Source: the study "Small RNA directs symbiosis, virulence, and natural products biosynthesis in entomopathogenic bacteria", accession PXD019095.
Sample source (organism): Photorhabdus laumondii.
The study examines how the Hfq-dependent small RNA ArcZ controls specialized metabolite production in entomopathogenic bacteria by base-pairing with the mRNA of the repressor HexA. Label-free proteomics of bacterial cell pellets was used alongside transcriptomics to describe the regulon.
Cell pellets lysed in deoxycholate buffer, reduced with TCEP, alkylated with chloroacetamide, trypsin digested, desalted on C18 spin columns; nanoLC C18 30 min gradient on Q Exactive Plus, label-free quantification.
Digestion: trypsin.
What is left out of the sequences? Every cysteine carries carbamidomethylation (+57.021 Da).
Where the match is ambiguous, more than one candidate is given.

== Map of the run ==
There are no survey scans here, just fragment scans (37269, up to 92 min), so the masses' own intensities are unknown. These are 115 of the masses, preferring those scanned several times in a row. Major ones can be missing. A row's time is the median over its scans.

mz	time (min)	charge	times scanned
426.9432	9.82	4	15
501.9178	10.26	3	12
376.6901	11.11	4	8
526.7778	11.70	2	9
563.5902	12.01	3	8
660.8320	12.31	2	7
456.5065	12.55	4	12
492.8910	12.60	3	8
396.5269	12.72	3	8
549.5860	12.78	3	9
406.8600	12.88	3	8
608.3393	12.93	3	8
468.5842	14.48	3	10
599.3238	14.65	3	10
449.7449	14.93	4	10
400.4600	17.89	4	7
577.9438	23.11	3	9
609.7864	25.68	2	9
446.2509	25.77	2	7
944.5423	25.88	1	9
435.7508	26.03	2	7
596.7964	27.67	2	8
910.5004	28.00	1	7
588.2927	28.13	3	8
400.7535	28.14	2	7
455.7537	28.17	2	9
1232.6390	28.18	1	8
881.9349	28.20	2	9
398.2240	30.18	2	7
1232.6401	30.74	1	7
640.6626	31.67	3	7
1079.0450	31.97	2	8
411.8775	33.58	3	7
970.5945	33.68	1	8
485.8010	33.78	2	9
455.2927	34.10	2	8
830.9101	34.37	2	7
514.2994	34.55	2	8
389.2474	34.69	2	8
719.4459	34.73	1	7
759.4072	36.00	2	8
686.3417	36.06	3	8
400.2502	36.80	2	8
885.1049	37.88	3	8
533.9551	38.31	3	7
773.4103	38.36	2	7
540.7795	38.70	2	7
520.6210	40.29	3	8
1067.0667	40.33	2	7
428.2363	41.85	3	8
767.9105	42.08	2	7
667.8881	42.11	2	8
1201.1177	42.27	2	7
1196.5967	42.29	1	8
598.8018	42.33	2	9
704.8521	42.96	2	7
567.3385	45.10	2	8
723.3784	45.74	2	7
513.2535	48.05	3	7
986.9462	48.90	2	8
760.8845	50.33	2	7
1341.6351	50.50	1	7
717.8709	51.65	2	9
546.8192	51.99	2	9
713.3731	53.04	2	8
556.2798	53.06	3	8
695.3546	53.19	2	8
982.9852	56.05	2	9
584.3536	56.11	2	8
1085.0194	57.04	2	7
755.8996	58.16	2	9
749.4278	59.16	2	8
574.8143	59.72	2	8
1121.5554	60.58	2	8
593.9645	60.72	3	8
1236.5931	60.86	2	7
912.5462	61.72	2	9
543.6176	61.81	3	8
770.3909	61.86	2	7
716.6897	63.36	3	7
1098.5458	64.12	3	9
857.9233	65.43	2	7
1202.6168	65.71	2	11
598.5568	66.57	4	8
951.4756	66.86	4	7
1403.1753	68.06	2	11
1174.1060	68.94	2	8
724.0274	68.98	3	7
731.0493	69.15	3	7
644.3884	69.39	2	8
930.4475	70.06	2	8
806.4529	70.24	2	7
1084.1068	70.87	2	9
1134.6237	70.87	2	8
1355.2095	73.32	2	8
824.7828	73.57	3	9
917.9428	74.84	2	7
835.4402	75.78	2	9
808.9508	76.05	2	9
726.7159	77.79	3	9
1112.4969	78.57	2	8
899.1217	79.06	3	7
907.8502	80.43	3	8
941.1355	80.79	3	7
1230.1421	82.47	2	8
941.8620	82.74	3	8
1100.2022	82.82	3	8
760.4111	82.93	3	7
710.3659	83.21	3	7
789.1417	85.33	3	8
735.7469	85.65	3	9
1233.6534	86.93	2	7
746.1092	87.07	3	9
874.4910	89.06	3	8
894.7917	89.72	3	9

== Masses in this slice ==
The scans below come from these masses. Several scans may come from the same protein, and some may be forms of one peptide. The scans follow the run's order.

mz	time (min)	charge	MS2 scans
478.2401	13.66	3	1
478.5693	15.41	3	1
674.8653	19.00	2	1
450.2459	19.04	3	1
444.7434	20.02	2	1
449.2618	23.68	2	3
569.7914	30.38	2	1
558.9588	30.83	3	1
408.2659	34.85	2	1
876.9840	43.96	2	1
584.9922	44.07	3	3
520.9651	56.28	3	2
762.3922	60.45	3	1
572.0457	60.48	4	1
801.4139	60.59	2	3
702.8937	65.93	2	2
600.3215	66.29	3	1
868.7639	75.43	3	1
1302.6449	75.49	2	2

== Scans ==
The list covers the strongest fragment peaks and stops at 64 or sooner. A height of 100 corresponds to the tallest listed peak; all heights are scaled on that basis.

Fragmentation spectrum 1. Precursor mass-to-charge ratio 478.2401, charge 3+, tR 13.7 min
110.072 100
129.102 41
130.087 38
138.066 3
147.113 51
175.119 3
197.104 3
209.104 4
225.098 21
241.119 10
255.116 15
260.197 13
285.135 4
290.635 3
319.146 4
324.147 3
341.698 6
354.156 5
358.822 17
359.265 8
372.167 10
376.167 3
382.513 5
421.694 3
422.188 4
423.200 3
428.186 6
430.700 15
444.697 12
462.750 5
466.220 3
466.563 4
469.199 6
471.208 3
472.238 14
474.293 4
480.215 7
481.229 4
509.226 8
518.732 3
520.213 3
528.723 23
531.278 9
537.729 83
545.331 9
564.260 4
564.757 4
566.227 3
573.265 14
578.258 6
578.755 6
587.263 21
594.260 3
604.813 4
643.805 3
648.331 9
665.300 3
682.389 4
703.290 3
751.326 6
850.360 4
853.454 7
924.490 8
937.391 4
Proposed peptide: HSFHAGNHADVLK
Match probability: 99%
Alternatives: none in contention
From: Ribosomal RNA large subunit methyltransferase J (rlmJ, A0A6L9JST6)
Ions assigned:
ion	m/z
imm(H)	110.072
y(1)-H2O	129.102
y(1)-NH3	130.087
y(1)	147.113
a(2)	197.104
int HA	209.104
b(2)	225.098
b(4)++	255.116
y(2)	260.197
int FH	285.135
b(5)++	290.635
b(6)++	319.146
y(6)++	341.698
b(3)-H2O	354.156
y(3)	359.265
b(3)	372.167
b(7)++	376.167
int HADV	423.200
b(8)++	444.697
y(9)++	462.750
b(9)-H2O++	471.208
precursor-H2O+++	472.238
y(4)	474.293
b(9)++	480.215
a(4)	481.229
b(4)	509.226
b(10)-H2O++	528.723
y(10)++	531.278
b(10)++	537.729
y(5)	545.331
b(11)-H2O++	578.258
b(11)-NH3++	578.755
b(11)++	587.263
y(11)++	604.813
b(12)++	643.805
y(12)++	648.331
y(6)	682.389
b(7)	751.326
y(8)	853.454
y(9)	924.490

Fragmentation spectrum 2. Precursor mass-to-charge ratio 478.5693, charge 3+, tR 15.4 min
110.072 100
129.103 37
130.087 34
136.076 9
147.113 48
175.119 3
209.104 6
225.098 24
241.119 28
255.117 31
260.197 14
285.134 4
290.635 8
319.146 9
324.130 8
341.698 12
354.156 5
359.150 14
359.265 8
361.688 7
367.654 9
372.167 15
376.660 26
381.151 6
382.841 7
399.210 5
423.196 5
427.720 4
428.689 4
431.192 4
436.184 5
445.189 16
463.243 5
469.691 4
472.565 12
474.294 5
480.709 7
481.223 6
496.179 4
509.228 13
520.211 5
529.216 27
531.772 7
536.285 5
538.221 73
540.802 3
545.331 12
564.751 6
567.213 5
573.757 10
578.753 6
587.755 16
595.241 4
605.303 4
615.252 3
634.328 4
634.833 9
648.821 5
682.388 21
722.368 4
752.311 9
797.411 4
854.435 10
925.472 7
Compared with scan 1, the neutral mass is about 0.99 Da heavier. Recurring here: scan 1's b(6)++, y(1), y(2), y(3), y(4), y(5), y(6) and y(6)++. Moved by the same mass, divided by the ion's charge: scan 1's b(7) to 752.311, b(7)++ to 376.660, b(8)++ to 445.189, b(9)++ to 480.709, b(10)++ to 538.221.
Proposed peptide: HSFHAGN[Deamidated]HADVLK
Match probability: 99%
Alternatives: none in contention
From: Ribosomal RNA large subunit methyltransferase J (rlmJ, A0A6L9JST6)
Ions assigned:
ion	m/z
imm(H)	110.072
y(1)-H2O	129.103
y(1)-NH3	130.087
y(1)	147.113
int HA	209.104
b(2)	225.098
b(4)++	255.117
y(2)	260.197
int FH	285.134
b(5)++	290.635
b(6)++	319.146
int N[Deamidated]HA	324.130
y(6)++	341.698
b(3)-H2O	354.156
y(3)	359.265
b(7)-H2O++	367.654
b(3)	372.167
b(7)++	376.660
int HAGN[Deamidated]	381.151
y(7)++	399.210
int HADV	423.196
y(8)++	427.720
b(8)-H2O++	436.184
b(8)++	445.189
y(9)++	463.243
precursor-H2O+++	472.565
y(4)	474.294
b(9)++	480.709
b(4)	509.228
b(10)-H2O++	529.216
y(10)++	531.772
b(10)++	538.221
y(5)	545.331
b(11)-H2O++	578.753
b(11)++	587.755
y(11)++	605.303
y(12)++	648.821
y(6)	682.388
b(7)	752.311
y(7)	797.411
y(8)	854.435
y(9)	925.472

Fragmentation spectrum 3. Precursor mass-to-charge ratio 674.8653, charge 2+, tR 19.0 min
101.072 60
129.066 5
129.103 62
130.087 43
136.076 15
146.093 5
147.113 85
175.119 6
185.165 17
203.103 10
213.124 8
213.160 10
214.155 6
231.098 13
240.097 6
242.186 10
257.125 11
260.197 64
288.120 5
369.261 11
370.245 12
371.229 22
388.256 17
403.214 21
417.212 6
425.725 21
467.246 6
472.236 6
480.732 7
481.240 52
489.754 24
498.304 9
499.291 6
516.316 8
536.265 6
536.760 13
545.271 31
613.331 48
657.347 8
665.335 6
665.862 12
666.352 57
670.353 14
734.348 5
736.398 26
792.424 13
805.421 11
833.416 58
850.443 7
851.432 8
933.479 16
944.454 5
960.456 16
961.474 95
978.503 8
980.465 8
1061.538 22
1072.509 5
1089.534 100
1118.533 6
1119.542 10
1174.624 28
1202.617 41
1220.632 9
Proposed peptide: VLREDGYQQLK
Match probability: 99%
Alternatives: none in contention
From: Ribosomal RNA large subunit methyltransferase J (rlmJ, A0A6L9JST6)
Ions assigned:
ion	m/z
imm(Q)	101.072
y(1)-H2O	129.103
y(1)-NH3	130.087
imm(Y)	136.076
y(1)	147.113
a(2)	185.165
b(2)	213.160
y(2)-H2O	242.186
int QQ	257.125
y(2)	260.197
b(3)	369.261
y(3)-H2O	370.245
y(3)-NH3	371.229
y(3)	388.256
b(7)++	417.212
b(8)-H2O++	472.236
b(8)++	481.240
b(4)	498.304
y(4)-NH3	499.291
y(4)	516.316
b(9)-H2O++	536.265
b(9)-NH3++	536.760
b(9)++	545.271
b(5)	613.331
precursor-H2O++	665.862
precursor-NH3++	666.352
b(6)	670.353
y(6)	736.398
a(7)	805.421
b(7)	833.416
y(7)	851.432
a(8)	933.479
b(8)-NH3	944.454
b(8)	961.474
y(8)	980.465
a(9)	1061.538
b(9)-NH3	1072.509
b(9)	1089.534
y(9)-NH3	1119.542
a(10)	1174.624
b(10)	1202.617

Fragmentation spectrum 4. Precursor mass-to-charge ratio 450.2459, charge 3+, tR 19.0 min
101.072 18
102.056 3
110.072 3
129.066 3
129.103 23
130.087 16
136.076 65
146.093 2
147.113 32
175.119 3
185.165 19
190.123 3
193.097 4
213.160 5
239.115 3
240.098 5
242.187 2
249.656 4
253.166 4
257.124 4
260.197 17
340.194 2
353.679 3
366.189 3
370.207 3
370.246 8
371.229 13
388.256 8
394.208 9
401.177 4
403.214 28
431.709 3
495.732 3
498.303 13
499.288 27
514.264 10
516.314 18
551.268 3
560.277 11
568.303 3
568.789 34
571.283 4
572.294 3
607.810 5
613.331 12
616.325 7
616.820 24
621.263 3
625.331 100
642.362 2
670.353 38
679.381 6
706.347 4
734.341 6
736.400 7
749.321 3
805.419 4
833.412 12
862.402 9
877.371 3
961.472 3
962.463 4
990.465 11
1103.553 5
The same neutral mass as scan 3, in a different charge state and at about the same time. Recurring here: scan 3's b(6), b(7), b(8), y(1), y(2), y(3), y(4) and y(6).
Proposed peptide: VLREDGYQQLK
Match probability: 99%
Alternatives: none in contention
From: Ribosomal RNA large subunit methyltransferase J (rlmJ, A0A6L9JST6)
Ions assigned:
ion	m/z
imm(Q)	101.072
imm(E)	102.056
y(1)-H2O	129.103
y(1)-NH3	130.087
imm(Y)	136.076
y(1)	147.113
a(2)	185.165
b(2)	213.160
y(2)-H2O	242.187
b(4)++	249.656
int QQ	257.124
y(2)	260.197
y(5)++	340.194
int QQL	370.207
y(3)-H2O	370.246
y(3)-NH3	371.229
y(3)	388.256
int RED	401.177
b(4)	498.303
y(4)-NH3	499.288
int LRED	514.264
y(4)	516.314
y(9)-NH3++	560.277
y(9)++	568.789
b(5)	613.331
y(10)-H2O++	616.325
y(10)-NH3++	616.820
y(10)++	625.331
a(6)	642.362
b(6)	670.353
y(5)	679.381
y(6)	736.400
a(7)	805.419
b(7)	833.412
b(8)	961.472
y(8)-H2O	962.463

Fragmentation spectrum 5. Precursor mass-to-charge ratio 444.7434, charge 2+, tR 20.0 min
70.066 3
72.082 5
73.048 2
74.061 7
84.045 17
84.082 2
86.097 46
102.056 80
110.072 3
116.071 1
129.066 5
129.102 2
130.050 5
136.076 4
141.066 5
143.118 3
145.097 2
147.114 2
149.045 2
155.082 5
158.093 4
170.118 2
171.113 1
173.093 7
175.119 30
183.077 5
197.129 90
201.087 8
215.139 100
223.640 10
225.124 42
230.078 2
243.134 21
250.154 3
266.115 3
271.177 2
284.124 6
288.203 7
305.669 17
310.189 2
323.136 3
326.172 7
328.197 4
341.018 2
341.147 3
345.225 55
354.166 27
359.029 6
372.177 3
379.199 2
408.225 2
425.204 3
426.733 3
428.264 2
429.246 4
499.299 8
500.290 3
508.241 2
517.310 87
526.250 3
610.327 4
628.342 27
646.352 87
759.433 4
Proposed peptide: ELEATGIR
Match probability: 99%
Alternatives: none in contention
From: Ribosomal RNA large subunit methyltransferase J (rlmJ, A0A6L9JST6)
Ions assigned:
ion	m/z
imm(T)	74.061
imm(E-H2O)	84.045
imm(L/I)	86.097
a(1)	102.056
int GI-CO	143.118
int AT-CO	145.097
int AT-H2O	155.082
y(1)-NH3	158.093
int GI	171.113
int AT	173.093
y(1)	175.119
int EA-H2O	183.077
int EA	201.087
a(2)	215.139
y(4)++	223.640
b(2)-H2O	225.124
b(2)	243.134
y(5)-H2O++	250.154
y(2)-NH3	271.177
y(2)	288.203
y(3)-NH3	328.197
y(3)	345.225
b(3)-H2O	354.166
b(3)	372.177
b(4)-H2O	425.204
y(4)-H2O	428.264
y(4)-NH3	429.246
y(5)-H2O	499.299
y(5)	517.310
b(5)-H2O	526.250
y(6)-H2O	628.342
y(6)	646.352
y(7)	759.433

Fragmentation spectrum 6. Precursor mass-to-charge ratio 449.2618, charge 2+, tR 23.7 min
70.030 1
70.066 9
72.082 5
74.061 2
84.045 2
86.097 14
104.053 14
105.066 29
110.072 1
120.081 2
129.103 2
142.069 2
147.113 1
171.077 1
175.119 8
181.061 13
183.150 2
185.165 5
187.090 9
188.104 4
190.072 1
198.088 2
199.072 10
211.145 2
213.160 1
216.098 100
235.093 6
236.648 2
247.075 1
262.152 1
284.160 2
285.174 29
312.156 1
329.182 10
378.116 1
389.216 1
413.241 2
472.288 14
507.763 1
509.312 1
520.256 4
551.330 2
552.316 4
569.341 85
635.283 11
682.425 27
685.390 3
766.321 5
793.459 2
Proposed peptide: SQLPPLSR
Match probability: 99%
Alternatives: none in contention
From: Ribosomal RNA large subunit methyltransferase J (rlmJ, A0A6L9JST6)
Ions assigned:
ion	m/z
imm(P)	70.066
imm(Q-NH3)	84.045
imm(L/I)	86.097
y(1)	175.119
int LP-CO	183.150
a(2)	188.104
b(2)-H2O	198.088
b(2)-NH3	199.072
int LP	211.145
b(2)	216.098
y(4)++	236.648
y(2)	262.152
y(5)++	285.174
b(3)-NH3	312.156
b(3)	329.182
y(4)	472.288
y(5)-H2O	551.330
y(5)-NH3	552.316
y(5)	569.341
y(6)	682.425
y(7)-NH3	793.459
Likely also present: MMDMVDR (2+), giving b(3) 378.116, y(3) 389.216, y(4) 520.256, y(5) 635.283, y(6) 766.321

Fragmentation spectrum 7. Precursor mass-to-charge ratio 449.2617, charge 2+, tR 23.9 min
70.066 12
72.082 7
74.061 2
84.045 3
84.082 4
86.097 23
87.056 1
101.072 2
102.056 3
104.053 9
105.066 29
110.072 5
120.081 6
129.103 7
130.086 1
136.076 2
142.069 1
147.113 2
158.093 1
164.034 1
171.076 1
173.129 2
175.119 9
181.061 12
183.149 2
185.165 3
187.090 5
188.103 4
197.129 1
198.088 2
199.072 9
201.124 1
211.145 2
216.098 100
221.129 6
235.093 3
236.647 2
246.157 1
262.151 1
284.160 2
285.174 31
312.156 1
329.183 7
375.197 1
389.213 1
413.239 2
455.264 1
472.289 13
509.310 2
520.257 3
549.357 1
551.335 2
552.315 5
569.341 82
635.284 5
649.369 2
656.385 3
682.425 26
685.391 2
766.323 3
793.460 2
The same precursor as scan 6 and at about the same time. The peaks in common include scan 6's b(3), y(1), y(2), y(4), y(4)++, y(5), y(5)++ and y(6).
Proposed peptide: SQLPPLSR
Match probability: 99%
Alternatives: none in contention
From: Ribosomal RNA large subunit methyltransferase J (rlmJ, A0A6L9JST6)
Ions assigned:
ion	m/z
imm(P)	70.066
imm(Q-NH3)	84.045
imm(L/I)	86.097
imm(Q)	101.072
y(1)-NH3	158.093
int LS-CO	173.129
y(1)	175.119
int LP-CO	183.149
a(2)	188.103
b(2)-H2O	198.088
b(2)-NH3	199.072
int LS	201.124
int LP	211.145
b(2)	216.098
y(4)++	236.647
y(2)	262.151
y(5)++	285.174
b(3)-NH3	312.156
b(3)	329.183
y(4)-NH3	455.264
y(4)	472.289
y(5)-H2O	551.335
y(5)-NH3	552.315
y(5)	569.341
y(6)	682.425
y(7)-NH3	793.460

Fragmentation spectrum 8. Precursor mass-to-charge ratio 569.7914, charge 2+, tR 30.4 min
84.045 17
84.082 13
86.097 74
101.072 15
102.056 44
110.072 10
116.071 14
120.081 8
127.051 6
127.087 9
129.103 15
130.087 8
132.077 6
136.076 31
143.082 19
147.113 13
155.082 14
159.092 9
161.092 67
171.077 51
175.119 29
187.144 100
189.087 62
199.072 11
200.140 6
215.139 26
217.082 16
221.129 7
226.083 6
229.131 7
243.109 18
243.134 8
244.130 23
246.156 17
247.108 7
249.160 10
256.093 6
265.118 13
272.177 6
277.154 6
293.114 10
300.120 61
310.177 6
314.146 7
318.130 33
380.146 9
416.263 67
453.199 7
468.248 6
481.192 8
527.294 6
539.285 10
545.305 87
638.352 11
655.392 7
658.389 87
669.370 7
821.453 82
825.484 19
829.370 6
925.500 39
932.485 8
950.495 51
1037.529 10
Proposed peptide: TSEYLEGIAR
Match probability: 99%
Alternatives: none in contention
From: Ribosomal RNA large subunit methyltransferase J (rlmJ, A0A6L9JST6)
Ions assigned:
ion	m/z
imm(E-H2O)	84.045
imm(L/I)	86.097
imm(E)	102.056
imm(Y)	136.076
a(2)	161.092
b(2)-H2O	171.077
y(1)	175.119
b(2)	189.087
int SE-H2O	199.072
int SE	217.082
y(2)-NH3	229.131
int LE	243.134
y(2)	246.156
int YL-CO	249.160
int EY-CO	265.118
int YL	277.154
int EY	293.114
b(3)-H2O	300.120
b(3)	318.130
int SEY	380.146
y(4)	416.263
a(4)	453.199
b(4)	481.192
y(5)-H2O	527.294
y(5)	545.305
y(6)	658.389
y(7)	821.453
y(8)-H2O	932.485
y(8)	950.495
y(9)	1037.529
Likely also present: TISTVVAYASK (2+), giving y(1) 147.113, b(2) 215.139, y(4) 468.248, y(5) 539.285, y(6) 638.352, y(9) 925.500

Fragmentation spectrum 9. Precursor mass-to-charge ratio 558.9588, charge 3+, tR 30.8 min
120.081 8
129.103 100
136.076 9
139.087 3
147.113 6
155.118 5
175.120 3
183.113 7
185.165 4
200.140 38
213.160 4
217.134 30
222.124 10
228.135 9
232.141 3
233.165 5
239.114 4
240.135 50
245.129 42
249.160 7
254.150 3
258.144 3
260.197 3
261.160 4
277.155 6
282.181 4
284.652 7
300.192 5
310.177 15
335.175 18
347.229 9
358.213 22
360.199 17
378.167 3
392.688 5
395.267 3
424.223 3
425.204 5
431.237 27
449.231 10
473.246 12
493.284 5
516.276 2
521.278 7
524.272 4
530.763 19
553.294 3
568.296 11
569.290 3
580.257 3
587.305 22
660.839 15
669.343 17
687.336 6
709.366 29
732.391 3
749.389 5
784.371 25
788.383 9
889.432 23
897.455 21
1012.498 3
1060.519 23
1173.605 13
Proposed peptide: EKPFLYLDTHAGAGR
Match probability: 99%
Alternatives: none in contention
From: Ribosomal RNA large subunit methyltransferase J (rlmJ, A0A6L9JST6)
Ions assigned:
ion	m/z
imm(F)	120.081
imm(Y)	136.076
y(1)	175.120
int PF-CO	217.134
y(2)	232.141
int FL-CO	233.165
int TH	239.114
b(2)-H2O	240.135
int PF	245.129
int LY-CO	249.160
b(2)	258.144
int FL	261.160
int LY	277.155
y(6)++	284.652
y(7)++	335.175
int PFL	358.213
y(4)	360.199
y(8)++	392.688
int FLY	424.223
y(5)	431.237
y(9)++	449.231
y(13)+++	473.246
int PFLY	521.278
y(10)++	530.763
y(6)	568.296
y(6) isotope	569.290
y(11)++	587.305
y(12)++	660.839
y(7)	669.343
y(13)++	709.366
int PFLYLD	749.389
y(8)	784.371
y(9)	897.455
y(10)	1060.519
y(11)	1173.605
Likely also present: NLTTYVDYK (2+), giving y(1) 147.113, b(2) 228.135, y(2) 310.177, y(3) 425.204, y(4) 524.272, y(5) 687.336, y(6) 788.383, y(7) 889.432

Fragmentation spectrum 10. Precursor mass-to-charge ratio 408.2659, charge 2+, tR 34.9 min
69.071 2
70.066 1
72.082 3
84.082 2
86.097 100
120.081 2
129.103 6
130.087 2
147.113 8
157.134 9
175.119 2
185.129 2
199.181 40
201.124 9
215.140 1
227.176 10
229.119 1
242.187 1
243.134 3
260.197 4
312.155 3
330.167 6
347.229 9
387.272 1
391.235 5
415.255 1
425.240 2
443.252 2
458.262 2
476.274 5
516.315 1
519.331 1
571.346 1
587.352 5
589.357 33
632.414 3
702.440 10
Proposed peptide: IILESLK
Match probability: 45%
Alternatives: LIIESLK (45%)
The sequence fits with Ile and with Leu.
From: Ribosomal RNA large subunit methyltransferase J (rlmJ, A0A6L9JST6)
Ions assigned, taking the likeliest candidate:
ion	m/z
imm(K-NH3)	84.082
imm(L/I)	86.097
y(1)-H2O	129.103
y(1)-NH3	130.087
y(1)	147.113
a(2)	199.181
int SL	201.124
int LE-CO	215.140
b(2)	227.176
y(2)-H2O	242.187
int LE	243.134
y(2)	260.197
int LES-H2O	312.155
int LES	330.167
y(3)	347.229
int ILES	443.252
y(4)-H2O	458.262
y(4)	476.274
y(5)-H2O	571.346
y(5)	589.357
y(6)	702.440

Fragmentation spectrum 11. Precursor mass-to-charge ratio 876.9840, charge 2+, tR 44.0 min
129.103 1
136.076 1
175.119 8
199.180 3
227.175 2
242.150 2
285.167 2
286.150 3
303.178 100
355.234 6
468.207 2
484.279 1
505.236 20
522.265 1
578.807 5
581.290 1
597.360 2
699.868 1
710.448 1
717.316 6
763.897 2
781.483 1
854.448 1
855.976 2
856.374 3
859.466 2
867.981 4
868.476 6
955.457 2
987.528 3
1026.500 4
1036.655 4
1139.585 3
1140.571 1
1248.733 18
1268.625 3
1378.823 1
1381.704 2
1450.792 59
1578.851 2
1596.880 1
Proposed peptide: ILQIELAVRPDSDQR
Match probability: 99%
Alternatives: none in contention
From: Ribosomal RNA large subunit methyltransferase J (rlmJ, A0A6L9JST6)
Ions assigned:
ion	m/z
y(1)	175.119
a(2)	199.180
b(2)	227.175
int LQ	242.150
y(2)-H2O	285.167
y(2)-NH3	286.150
y(2)	303.178
b(3)	355.234
int LQIE	484.279
y(4)	505.236
y(9)++	522.265
y(10)++	578.807
b(5)	597.360
y(12)++	699.868
b(6)	710.448
y(6)	717.316
y(13)++	763.897
b(7)	781.483
precursor-H2O++	867.981
precursor-NH3++	868.476
y(8)-NH3	955.457
y(9)-NH3	1026.500
b(9)	1036.655
y(10)-NH3	1139.585
y(10)-NH3 isotope	1140.571
b(11)	1248.733
y(11)-NH3	1268.625
y(12)-NH3	1381.704
b(13)	1450.792
b(14)	1578.851

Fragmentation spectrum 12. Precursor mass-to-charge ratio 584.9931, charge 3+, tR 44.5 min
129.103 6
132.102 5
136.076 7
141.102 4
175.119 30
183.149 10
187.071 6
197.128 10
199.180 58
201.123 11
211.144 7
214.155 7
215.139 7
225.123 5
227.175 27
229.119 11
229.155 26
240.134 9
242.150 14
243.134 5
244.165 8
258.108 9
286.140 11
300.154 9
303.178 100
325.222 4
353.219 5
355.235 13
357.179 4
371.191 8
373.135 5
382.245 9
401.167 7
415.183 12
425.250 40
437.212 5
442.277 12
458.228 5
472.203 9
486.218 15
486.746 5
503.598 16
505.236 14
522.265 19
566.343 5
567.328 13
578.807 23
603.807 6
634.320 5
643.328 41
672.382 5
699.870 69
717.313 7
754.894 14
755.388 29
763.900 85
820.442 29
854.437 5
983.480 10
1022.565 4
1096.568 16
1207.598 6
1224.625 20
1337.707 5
The same neutral mass as scan 11, at another charge. Shared peaks include scan 11's y(1), y(2), y(4), y(6), y(9)++, y(10)++, y(12)++ and y(13)++.
Proposed peptide: ILQIELAVRPDSDQR
Match probability: 99%
Alternatives: none in contention
From: Ribosomal RNA large subunit methyltransferase J (rlmJ, A0A6L9JST6)
Ions assigned:
ion	m/z
y(1)	175.119
a(2)	199.180
int LQ-CO	214.155
int IE-CO	215.139
int IE-H2O	225.123
b(2)	227.175
int LQ	242.150
int IE	243.134
y(2)	303.178
b(3)	355.235
int QIE	371.191
y(7)++	437.212
y(8)++	486.746
y(4)	505.236
y(9)++	522.265
y(10)++	578.807
y(11)-H2O++	634.320
y(11)++	643.328
y(12)++	699.870
y(6)	717.313
y(13)-H2O++	754.894
y(13)-NH3++	755.388
y(13)++	763.900
y(14)++	820.442

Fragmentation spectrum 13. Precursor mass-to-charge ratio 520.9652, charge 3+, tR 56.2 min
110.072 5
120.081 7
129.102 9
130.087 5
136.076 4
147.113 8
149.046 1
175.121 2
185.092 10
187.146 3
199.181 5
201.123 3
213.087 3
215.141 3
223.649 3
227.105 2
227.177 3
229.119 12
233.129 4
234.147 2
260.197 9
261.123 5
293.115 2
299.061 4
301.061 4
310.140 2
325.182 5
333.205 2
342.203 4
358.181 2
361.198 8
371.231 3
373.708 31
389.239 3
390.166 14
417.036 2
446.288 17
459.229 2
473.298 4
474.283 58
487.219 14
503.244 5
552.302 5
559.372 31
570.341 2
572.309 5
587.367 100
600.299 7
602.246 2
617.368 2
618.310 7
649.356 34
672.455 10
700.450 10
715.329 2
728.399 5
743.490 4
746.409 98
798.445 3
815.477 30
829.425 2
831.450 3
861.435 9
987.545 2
Proposed peptide: RGFILIDPPYELK
Match probability: 99%
Alternatives: none in contention
From: Ribosomal RNA large subunit methyltransferase J (rlmJ, A0A6L9JST6)
Ions assigned:
ion	m/z
imm(F)	120.081
y(1)-H2O	129.102
y(1)-NH3	130.087
imm(Y)	136.076
y(1)	147.113
int DP-CO	185.092
int IL-CO	199.181
int ID-CO	201.123
int DP	213.087
int IL	227.177
int ID	229.119
int PY-CO	233.129
y(2)	260.197
int PY	261.123
int YE	293.115
int DPP	310.140
y(5)++	325.182
a(3)	333.205
int LID	342.203
int PPY	358.181
b(3)	361.198
y(3)-H2O	371.231
y(6)++	373.708
y(3)	389.239
int PYE	390.166
a(4)	446.288
b(4)	474.283
int PPYE	487.219
int PYEL	503.244
y(4)	552.302
a(5)	559.372
b(5)-NH3	570.341
b(5)	587.367
int PPYEL	600.299
y(5)	649.356
a(6)	672.455
b(6)	700.450
y(6)-H2O	728.399
y(6)	746.409
b(7)-NH3	798.445
b(7)	815.477
y(7)	861.435

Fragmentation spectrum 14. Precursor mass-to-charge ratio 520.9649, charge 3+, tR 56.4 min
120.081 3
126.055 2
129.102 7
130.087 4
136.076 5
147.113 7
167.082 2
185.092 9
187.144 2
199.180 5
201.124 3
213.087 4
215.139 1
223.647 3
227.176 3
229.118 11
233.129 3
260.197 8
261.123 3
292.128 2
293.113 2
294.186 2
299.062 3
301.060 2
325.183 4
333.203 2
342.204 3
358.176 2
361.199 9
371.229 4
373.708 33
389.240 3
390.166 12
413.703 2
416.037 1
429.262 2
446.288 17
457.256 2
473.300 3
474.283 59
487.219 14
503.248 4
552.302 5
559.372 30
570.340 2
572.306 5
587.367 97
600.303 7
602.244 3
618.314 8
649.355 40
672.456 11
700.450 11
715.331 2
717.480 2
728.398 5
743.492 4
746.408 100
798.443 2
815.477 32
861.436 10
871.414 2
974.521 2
Same precursor as scan 13 and at about the same time. Shared peaks include scan 13's y(2), y(3), y(4), y(5), y(5)++, y(6), y(6)++ and y(7).
Proposed peptide: RGFILIDPPYELK
Match probability: 99%
Alternatives: none in contention
From: Ribosomal RNA large subunit methyltransferase J (rlmJ, A0A6L9JST6)
Ions assigned:
ion	m/z
imm(F)	120.081
y(1)-H2O	129.102
y(1)-NH3	130.087
imm(Y)	136.076
y(1)	147.113
int DP-CO	185.092
int IL-CO	199.180
int ID-CO	201.124
int DP	213.087
int IL	227.176
int ID	229.118
int PY-CO	233.129
y(2)	260.197
int PY	261.123
int YE	293.113
b(5)++	294.186
y(5)++	325.183
a(3)	333.203
int LID	342.204
int PPY	358.176
b(3)	361.199
y(3)-H2O	371.229
y(6)++	373.708
y(3)	389.240
int PYE	390.166
a(4)	446.288
b(4)-NH3	457.256
b(4)	474.283
int PPYE	487.219
int PYEL	503.248
y(4)	552.302
a(5)	559.372
b(5)-NH3	570.340
b(5)	587.367
int PPYEL	600.303
y(5)	649.355
a(6)	672.456
b(6)	700.450
y(6)-H2O	728.398
y(6)	746.408
b(7)	815.477
y(7)	861.436
y(8)	974.521

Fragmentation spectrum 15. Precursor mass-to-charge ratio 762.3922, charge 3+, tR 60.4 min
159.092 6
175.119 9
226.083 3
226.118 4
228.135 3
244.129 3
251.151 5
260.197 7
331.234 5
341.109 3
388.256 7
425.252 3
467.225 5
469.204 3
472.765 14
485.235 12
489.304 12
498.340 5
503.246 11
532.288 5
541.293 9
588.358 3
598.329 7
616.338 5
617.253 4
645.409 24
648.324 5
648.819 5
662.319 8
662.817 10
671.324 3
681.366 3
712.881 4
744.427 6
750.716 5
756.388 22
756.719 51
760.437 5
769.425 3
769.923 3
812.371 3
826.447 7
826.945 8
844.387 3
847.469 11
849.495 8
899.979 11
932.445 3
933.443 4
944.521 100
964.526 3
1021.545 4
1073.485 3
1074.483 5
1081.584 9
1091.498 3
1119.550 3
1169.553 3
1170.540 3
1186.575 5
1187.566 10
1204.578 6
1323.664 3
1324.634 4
Proposed peptide: QDDKFNLTELHPSDFPLLR
Match probability: 99%
Alternatives: none in contention
From: Ribosomal RNA large subunit methyltransferase J (rlmJ, A0A6L9JST6)
Ions assigned:
ion	m/z
y(1)	175.119
b(2)-H2O	226.083
int NL	228.135
int DK	244.129
int LH	251.151
b(3)-H2O	341.109
b(4)-H2O	469.204
y(8)++	472.765
y(4)	498.340
y(9)-H2O++	532.288
y(9)++	541.293
b(5)-NH3	617.253
y(5)	645.409
b(11)-H2O++	662.319
b(11)-NH3++	662.817
b(11)++	671.324
y(17)+++	681.366
y(12)++	712.881
precursor-H2O+++	756.388
precursor-NH3+++	756.719
y(6)	760.437
y(13)++	769.425
y(13)++ isotope	769.923
b(14)-NH3++	812.371
y(14)++	826.447
y(14)++ isotope	826.945
b(7)-NH3	844.387
y(7)	847.469
y(15)++	899.979
y(8)	944.521
y(17)++	1021.545
b(9)-H2O	1073.485
b(9)-NH3	1074.483
y(9)	1081.584
b(9)	1091.498
b(10)-H2O	1186.575
b(10)-NH3	1187.566
b(10)	1204.578

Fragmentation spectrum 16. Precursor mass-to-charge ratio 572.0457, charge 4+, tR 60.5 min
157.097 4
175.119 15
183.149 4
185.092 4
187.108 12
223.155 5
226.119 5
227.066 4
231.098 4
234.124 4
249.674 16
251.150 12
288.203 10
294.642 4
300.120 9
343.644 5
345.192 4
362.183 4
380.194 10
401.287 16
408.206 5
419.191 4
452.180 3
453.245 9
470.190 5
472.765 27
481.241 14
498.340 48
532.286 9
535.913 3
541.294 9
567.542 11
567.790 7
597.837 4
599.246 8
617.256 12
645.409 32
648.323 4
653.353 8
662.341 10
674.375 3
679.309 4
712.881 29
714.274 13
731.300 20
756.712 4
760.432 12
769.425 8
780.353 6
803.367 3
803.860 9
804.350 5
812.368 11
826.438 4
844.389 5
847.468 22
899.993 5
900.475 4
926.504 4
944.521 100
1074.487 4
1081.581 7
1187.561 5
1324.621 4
Same neutral mass as scan 15, at another charge and at about the same time. Recurring here: that scan's y(7), y(8), y(8)++, y(9), y(9)++, y(12)++, y(13)++ and y(14)++.
Proposed peptide: QDDKFNLTELHPSDFPLLR
Match probability: 99%
Alternatives: none in contention
From: Ribosomal RNA large subunit methyltransferase J (rlmJ, A0A6L9JST6)
Ions assigned:
ion	m/z
int PS-CO	157.097
y(1)	175.119
int PS	185.092
int LH-CO	223.155
b(2)-NH3	227.066
int TE	231.098
y(4)++	249.674
int LH	251.150
y(2)	288.203
int PSD	300.120
int ELH-H2O	362.183
int ELH	380.194
y(3)	401.287
b(4)-NH3	470.190
y(8)++	472.765
int TELH	481.241
y(4)	498.340
y(9)-H2O++	532.286
y(9)++	541.294
precursor-H2O++++	567.542
precursor-NH3++++	567.790
y(10)++	597.837
b(5)-NH3	617.256
y(5)	645.409
y(11)-H2O++	653.353
y(12)++	712.881
b(6)-NH3	731.300
y(6)	760.432
y(13)++	769.425
b(14)-NH3++	812.368
y(14)++	826.438
b(7)-NH3	844.389
y(7)	847.468
y(8)-H2O	926.504
y(8)	944.521
y(9)	1081.581
b(10)-NH3	1187.561
b(11)-NH3	1324.621

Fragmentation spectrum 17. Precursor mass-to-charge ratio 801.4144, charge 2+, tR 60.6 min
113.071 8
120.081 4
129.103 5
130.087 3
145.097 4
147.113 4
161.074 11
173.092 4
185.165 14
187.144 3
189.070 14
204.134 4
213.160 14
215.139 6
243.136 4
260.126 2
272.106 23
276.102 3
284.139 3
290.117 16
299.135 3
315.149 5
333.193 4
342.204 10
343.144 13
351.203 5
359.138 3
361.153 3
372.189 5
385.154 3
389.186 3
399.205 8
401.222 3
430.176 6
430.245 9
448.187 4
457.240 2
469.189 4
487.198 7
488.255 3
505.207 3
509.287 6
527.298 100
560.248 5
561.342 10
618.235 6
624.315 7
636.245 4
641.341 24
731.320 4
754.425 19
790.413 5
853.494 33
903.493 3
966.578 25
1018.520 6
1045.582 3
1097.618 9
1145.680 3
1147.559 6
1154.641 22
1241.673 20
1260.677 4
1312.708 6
Proposed peptide: GMTASGMIVINPPWK
Match probability: 99%
Alternatives: none in contention
From: Ribosomal RNA large subunit methyltransferase J (rlmJ, A0A6L9JST6)
Ions assigned:
ion	m/z
y(1)-H2O	129.103
y(1)-NH3	130.087
int TA-CO	145.097
y(1)	147.113
a(2)	161.074
int TA	173.092
int IV-CO	185.165
b(2)	189.070
int IV	213.160
int TAS	260.126
b(3)-H2O	272.106
int SGM	276.102
int PW	284.139
b(3)	290.117
y(2)	333.193
b(4)-H2O	343.144
b(4)	361.153
int SGMI	389.186
int GMIV	401.222
b(5)-H2O	430.176
y(3)	430.245
b(5)	448.187
b(6)-H2O	487.198
b(6)	505.207
y(4)-H2O	509.287
y(4)	527.298
b(7)-H2O	618.235
y(5)-NH3	624.315
b(7)	636.245
y(5)	641.341
b(8)-H2O	731.320
y(6)	754.425
y(7)	853.494
y(8)	966.578
y(9)	1097.618
y(10)	1154.641
y(11)	1241.673
y(12)	1312.708

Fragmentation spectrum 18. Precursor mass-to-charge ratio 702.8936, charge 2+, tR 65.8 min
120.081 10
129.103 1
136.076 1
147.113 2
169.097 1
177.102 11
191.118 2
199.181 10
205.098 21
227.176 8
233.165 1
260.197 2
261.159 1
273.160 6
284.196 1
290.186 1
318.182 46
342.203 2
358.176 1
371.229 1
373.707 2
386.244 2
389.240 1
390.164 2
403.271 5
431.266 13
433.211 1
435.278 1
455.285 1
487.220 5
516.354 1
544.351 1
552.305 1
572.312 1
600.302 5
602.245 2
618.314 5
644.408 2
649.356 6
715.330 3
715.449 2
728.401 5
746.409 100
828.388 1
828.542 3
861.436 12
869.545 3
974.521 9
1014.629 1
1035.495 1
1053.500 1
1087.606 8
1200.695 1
Relative to scan 14, this peptide measures about 156.10 Da lighter. The peaks in common include scan 14's y(2), y(3), y(4), y(5), y(6), y(6)++, y(7) and y(8). Moved by the same mass: that scan's b(3) to 205.098 (b(2) here), b(4) to 318.182 (b(3) here), b(5) to 431.266 (b(4) here), b(6) to 544.351 (b(5) here).
Proposed peptide: GFILIDPPYELK
Match probability: 99%
Alternatives: none in contention
From: Ribosomal RNA large subunit methyltransferase J (rlmJ, A0A6L9JST6)
Ions assigned:
ion	m/z
imm(F)	120.081
y(1)-H2O	129.103
imm(Y)	136.076
y(1)	147.113
a(2)	177.102
int IL-CO	199.181
b(2)	205.098
int IL	227.176
int FI-CO	233.165
y(2)	260.197
int FI	261.159
a(3)	290.186
b(3)	318.182
int LID	342.203
int PPY	358.176
y(3)-H2O	371.229
y(6)++	373.707
y(3)	389.240
int PYE	390.164
a(4)	403.271
b(4)	431.266
int ILID	455.285
int PPYE	487.220
a(5)	516.354
b(5)	544.351
y(4)	552.305
int PPYEL	600.302
y(5)	649.356
y(6)-H2O	728.401
y(6)	746.409
y(7)	861.436
y(8)	974.521
y(9)	1087.606
y(10)	1200.695

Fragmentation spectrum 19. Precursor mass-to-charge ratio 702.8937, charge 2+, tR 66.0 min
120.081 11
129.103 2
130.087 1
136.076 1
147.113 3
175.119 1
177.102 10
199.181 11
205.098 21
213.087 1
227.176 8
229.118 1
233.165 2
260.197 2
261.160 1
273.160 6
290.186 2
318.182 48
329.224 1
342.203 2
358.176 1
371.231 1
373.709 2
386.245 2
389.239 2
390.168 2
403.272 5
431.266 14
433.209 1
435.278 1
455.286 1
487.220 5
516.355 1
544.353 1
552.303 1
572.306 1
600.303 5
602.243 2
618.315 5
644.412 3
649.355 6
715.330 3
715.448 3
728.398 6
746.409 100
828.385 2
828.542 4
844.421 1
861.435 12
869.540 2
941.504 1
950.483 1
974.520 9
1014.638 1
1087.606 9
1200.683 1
Same precursor as scan 18 and at about the same time. The peaks in common include that scan's y(4), y(5), y(6), y(6)++, y(7), y(8), y(9) and y(10).
Proposed peptide: GFILIDPPYELK
Match probability: 99%
Alternatives: none in contention
From: Ribosomal RNA large subunit methyltransferase J (rlmJ, A0A6L9JST6)
Ions assigned:
ion	m/z
imm(F)	120.081
y(1)-H2O	129.103
y(1)-NH3	130.087
imm(Y)	136.076
y(1)	147.113
a(2)	177.102
int IL-CO	199.181
b(2)	205.098
int DP	213.087
int IL	227.176
int ID	229.118
int FI-CO	233.165
y(2)	260.197
int FI	261.160
a(3)	290.186
b(3)	318.182
int LID	342.203
int PPY	358.176
y(3)-H2O	371.231
y(6)++	373.709
y(3)	389.239
int PYE	390.168
a(4)	403.272
b(4)	431.266
int ILID	455.286
int PPYE	487.220
a(5)	516.355
b(5)	544.353
y(4)	552.303
int PPYEL	600.303
y(5)	649.355
y(6)-H2O	728.398
y(6)	746.409
y(7)	861.435
y(8)	974.520
y(9)	1087.606
y(10)	1200.683

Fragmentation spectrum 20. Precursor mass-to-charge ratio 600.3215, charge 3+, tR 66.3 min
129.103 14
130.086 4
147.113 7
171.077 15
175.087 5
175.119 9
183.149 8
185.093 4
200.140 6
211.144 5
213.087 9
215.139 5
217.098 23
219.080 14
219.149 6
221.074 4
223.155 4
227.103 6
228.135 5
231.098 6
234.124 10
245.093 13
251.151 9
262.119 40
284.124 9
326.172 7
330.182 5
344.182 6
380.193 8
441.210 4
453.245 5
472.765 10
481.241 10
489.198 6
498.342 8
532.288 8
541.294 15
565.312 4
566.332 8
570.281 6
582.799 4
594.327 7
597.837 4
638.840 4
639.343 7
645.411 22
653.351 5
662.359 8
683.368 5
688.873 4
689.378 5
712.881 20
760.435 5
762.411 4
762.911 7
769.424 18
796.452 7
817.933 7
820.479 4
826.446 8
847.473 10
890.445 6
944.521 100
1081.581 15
Compared with scan 16, the neutral mass is about 486.21 Da lighter. The peaks in common include scan 16's y(8), y(8)++, y(9), y(9)++, y(10)++, y(12)++, y(13)++ and y(14)++.
Proposed peptide: FNLTELHPSDFPLLR
Match probability: 99%
Alternatives: none in contention
From: Ribosomal RNA large subunit methyltransferase J (rlmJ, A0A6L9JST6)
Ions assigned:
ion	m/z
y(1)	175.119
int PL-CO	183.149
int PS	185.093
int NL-CO	200.140
int PL	211.144
int TE-H2O	213.087
int LT	215.139
int LH-CO	223.155
int NL	228.135
int TE	231.098
a(2)	234.124
b(2)-NH3	245.093
int LH	251.151
b(2)	262.119
int LTE-H2O	326.172
int LTE	344.182
int ELH	380.193
y(8)++	472.765
int TELH	481.241
y(4)	498.342
y(9)-H2O++	532.288
y(9)++	541.294
y(10)++	597.837
y(5)	645.411
y(11)-H2O++	653.351
y(11)++	662.359
y(12)++	712.881
y(6)	760.435
y(13)++	769.424
y(14)-NH3++	817.933
y(14)++	826.446
y(7)	847.473
y(8)	944.521
y(9)	1081.581

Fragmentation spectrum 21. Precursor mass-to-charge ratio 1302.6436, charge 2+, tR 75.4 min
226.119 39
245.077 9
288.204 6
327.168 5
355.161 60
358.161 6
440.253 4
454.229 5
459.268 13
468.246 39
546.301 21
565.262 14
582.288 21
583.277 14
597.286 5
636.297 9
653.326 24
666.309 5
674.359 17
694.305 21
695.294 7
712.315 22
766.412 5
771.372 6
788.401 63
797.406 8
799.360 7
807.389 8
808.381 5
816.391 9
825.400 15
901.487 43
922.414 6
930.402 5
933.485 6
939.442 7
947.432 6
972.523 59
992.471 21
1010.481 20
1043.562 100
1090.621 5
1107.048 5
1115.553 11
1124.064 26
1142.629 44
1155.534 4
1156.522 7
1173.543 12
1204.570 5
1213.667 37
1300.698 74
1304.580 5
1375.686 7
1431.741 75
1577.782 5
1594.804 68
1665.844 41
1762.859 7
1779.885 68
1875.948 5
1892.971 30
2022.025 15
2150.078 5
Proposed peptide: EDLPQELNAYMSAVAALNQSGNLR
Match probability: 99%
Alternatives: none in contention
From: Ribosomal RNA large subunit methyltransferase J (rlmJ, A0A6L9JST6)
Ions assigned:
ion	m/z
int PQ	226.119
b(2)	245.077
y(2)	288.204
int PQE	355.161
b(3)	358.161
int DLPQ	454.229
y(4)	459.268
int LPQE	468.246
y(5)	546.301
b(5)-H2O	565.262
int PQELN	582.288
b(5)	583.277
int PQELNA	653.326
y(6)	674.359
b(6)-H2O	694.305
b(6)-NH3	695.294
b(6)	712.315
y(7)-NH3	771.372
y(7)	788.401
a(7)	797.406
b(7)-H2O	807.389
b(7)-NH3	808.381
b(7)	825.400
y(8)	901.487
b(8)-NH3	922.414
b(8)	939.442
y(9)	972.523
b(9)-H2O	992.471
b(9)	1010.481
y(10)	1043.562
y(21)-NH3++	1115.553
y(21)++	1124.064
y(11)	1142.629
b(10)-H2O	1155.534
b(10)-NH3	1156.522
b(10)	1173.543
y(12)	1213.667
y(13)	1300.698
b(11)	1304.580
y(14)	1431.741
y(15)-NH3	1577.782
y(15)	1594.804
y(16)	1665.844
y(17)-NH3	1762.859
y(17)	1779.885
y(18)-NH3	1875.948
y(18)	1892.971
y(19)	2022.025
y(20)	2150.078

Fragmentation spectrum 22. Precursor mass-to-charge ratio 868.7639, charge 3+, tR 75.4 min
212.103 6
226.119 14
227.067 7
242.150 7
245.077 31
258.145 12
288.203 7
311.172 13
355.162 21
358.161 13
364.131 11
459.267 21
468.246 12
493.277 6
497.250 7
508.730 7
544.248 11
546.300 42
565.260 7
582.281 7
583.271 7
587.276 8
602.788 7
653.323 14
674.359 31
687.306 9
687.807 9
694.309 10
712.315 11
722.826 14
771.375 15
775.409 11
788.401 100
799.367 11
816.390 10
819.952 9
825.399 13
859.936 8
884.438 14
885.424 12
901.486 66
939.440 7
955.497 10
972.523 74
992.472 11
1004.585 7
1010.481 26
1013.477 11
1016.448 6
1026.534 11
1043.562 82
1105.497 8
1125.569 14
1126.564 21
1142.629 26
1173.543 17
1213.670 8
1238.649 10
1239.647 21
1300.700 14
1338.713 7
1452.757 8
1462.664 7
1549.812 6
Same neutral mass as scan 21, in a different charge state and at about the same time. Recurring here: scan 21's y(6), y(7), y(8), y(9), y(10), y(11), y(12) and y(13).
Proposed peptide: EDLPQELNAYMSAVAALNQSGNLR
Match probability: 99%
Alternatives: none in contention
From: Ribosomal RNA large subunit methyltransferase J (rlmJ, A0A6L9JST6)
Ions assigned:
ion	m/z
int PQ	226.119
b(2)-H2O	227.067
int AVA	242.150
b(2)	245.077
int SAV	258.145
y(2)	288.203
int PQE	355.162
b(3)	358.161
y(4)	459.267
int LPQE	468.246
y(5)	546.300
b(5)-H2O	565.260
int PQELN	582.281
b(5)	583.271
int PQELNA	653.323
y(6)	674.359
b(6)-H2O	694.309
b(6)	712.315
y(7)-NH3	771.375
y(7)	788.401
b(7)	825.399
y(8)	901.486
b(8)	939.440
y(9)-NH3	955.497
y(9)	972.523
b(9)-H2O	992.472
b(9)	1010.481
y(10)-NH3	1026.534
y(10)	1043.562
y(11)	1142.629
b(10)	1173.543
y(12)	1213.670
y(13)	1300.700
b(13)	1462.664
Likely also present: WPNVLLQFEDFAQK (2+), giving y(4) 493.277, b(4) 497.250, y(9) 1125.569, y(10) 1238.649

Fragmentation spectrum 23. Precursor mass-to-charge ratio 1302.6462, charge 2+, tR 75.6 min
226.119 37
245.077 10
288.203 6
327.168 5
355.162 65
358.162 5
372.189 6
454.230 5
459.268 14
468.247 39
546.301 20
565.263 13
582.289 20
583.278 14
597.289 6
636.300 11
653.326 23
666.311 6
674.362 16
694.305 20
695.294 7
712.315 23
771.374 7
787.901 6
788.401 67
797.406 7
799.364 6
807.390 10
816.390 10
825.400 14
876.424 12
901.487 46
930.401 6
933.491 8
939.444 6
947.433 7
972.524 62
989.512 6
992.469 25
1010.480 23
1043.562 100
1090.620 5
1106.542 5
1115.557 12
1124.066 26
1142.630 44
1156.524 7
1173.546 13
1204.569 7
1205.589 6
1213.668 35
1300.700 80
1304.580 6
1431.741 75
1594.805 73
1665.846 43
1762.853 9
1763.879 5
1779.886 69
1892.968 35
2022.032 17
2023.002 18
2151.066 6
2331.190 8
The same precursor as scan 21 and at about the same time. Shared peaks include that scan's y(12), y(13), y(14), y(15), y(16), y(17), y(18) and y(21)++.
Proposed peptide: EDLPQELNAYMSAVAALNQSGNLR
Match probability: 99%
Alternatives: none in contention
From: Ribosomal RNA large subunit methyltransferase J (rlmJ, A0A6L9JST6)
Ions assigned:
ion	m/z
int PQ	226.119
b(2)	245.077
y(2)	288.203
int PQE	355.162
b(3)	358.162
int SGNL	372.189
int DLPQ	454.230
y(4)	459.268
int LPQE	468.247
y(5)	546.301
b(5)-H2O	565.263
int PQELN	582.289
b(5)	583.278
int PQELNA	653.326
y(6)	674.362
b(6)-H2O	694.305
b(6)-NH3	695.294
b(6)	712.315
y(7)-NH3	771.374
y(7)	788.401
a(7)	797.406
b(7)-H2O	807.390
b(7)	825.400
y(8)	901.487
b(8)	939.444
y(9)	972.524
b(9)-H2O	992.469
b(9)	1010.480
y(10)	1043.562
y(21)-NH3++	1115.557
y(21)++	1124.066
y(11)	1142.630
b(10)-NH3	1156.524
b(10)	1173.546
y(12)	1213.668
y(13)	1300.700
b(11)	1304.580
y(14)	1431.741
y(15)	1594.805
y(16)	1665.846
y(17)-NH3	1762.853
y(17)-NH3 isotope	1763.879
y(17)	1779.886
y(18)	1892.968

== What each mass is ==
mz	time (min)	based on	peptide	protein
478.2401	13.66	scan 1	HSFHAGNHADVLK	rlmJ
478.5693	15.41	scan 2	HSFHAGN[Deamidated]HADVLK	rlmJ
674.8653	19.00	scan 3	VLREDGYQQLK	rlmJ
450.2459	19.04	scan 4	VLREDGYQQLK	rlmJ
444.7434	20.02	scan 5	ELEATGIR	rlmJ
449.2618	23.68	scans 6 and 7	SQLPPLSR	rlmJ
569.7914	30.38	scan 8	TSEYLEGIAR	rlmJ
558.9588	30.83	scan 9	EKPFLYLDTHAGAGR	rlmJ
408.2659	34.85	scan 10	IILESLK (I or L uncertain)	rlmJ
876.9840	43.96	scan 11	ILQIELAVRPDSDQR	rlmJ
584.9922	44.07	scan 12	ILQIELAVRPDSDQR	rlmJ
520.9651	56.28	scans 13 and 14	RGFILIDPPYELK	rlmJ
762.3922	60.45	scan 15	QDDKFNLTELHPSDFPLLR	rlmJ
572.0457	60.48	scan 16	QDDKFNLTELHPSDFPLLR	rlmJ
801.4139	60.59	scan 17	GMTASGMIVINPPWK	rlmJ
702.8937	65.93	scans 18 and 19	GFILIDPPYELK	rlmJ
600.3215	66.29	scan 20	FNLTELHPSDFPLLR	rlmJ
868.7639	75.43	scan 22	EDLPQELNAYMSAVAALNQSGNLR	rlmJ
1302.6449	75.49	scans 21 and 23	EDLPQELNAYMSAVAALNQSGNLR	rlmJ

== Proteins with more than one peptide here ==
- Scans 1, 2, 3, 4, 5, 6, 7, 8, 9, 10, 11, 12, 13, 14, 15, 16, 17, 18, 19, 20, 21, 22 and 23: 14 peptides of Ribosomal RNA large subunit methyltransferase J (rlmJ, A0A6L9JST6). These scans cover residues 6-18, 24-30, 33-47, 58-67, 72-95, 110-128, 139-170, 210-217 and 219-248 of its 280 residues.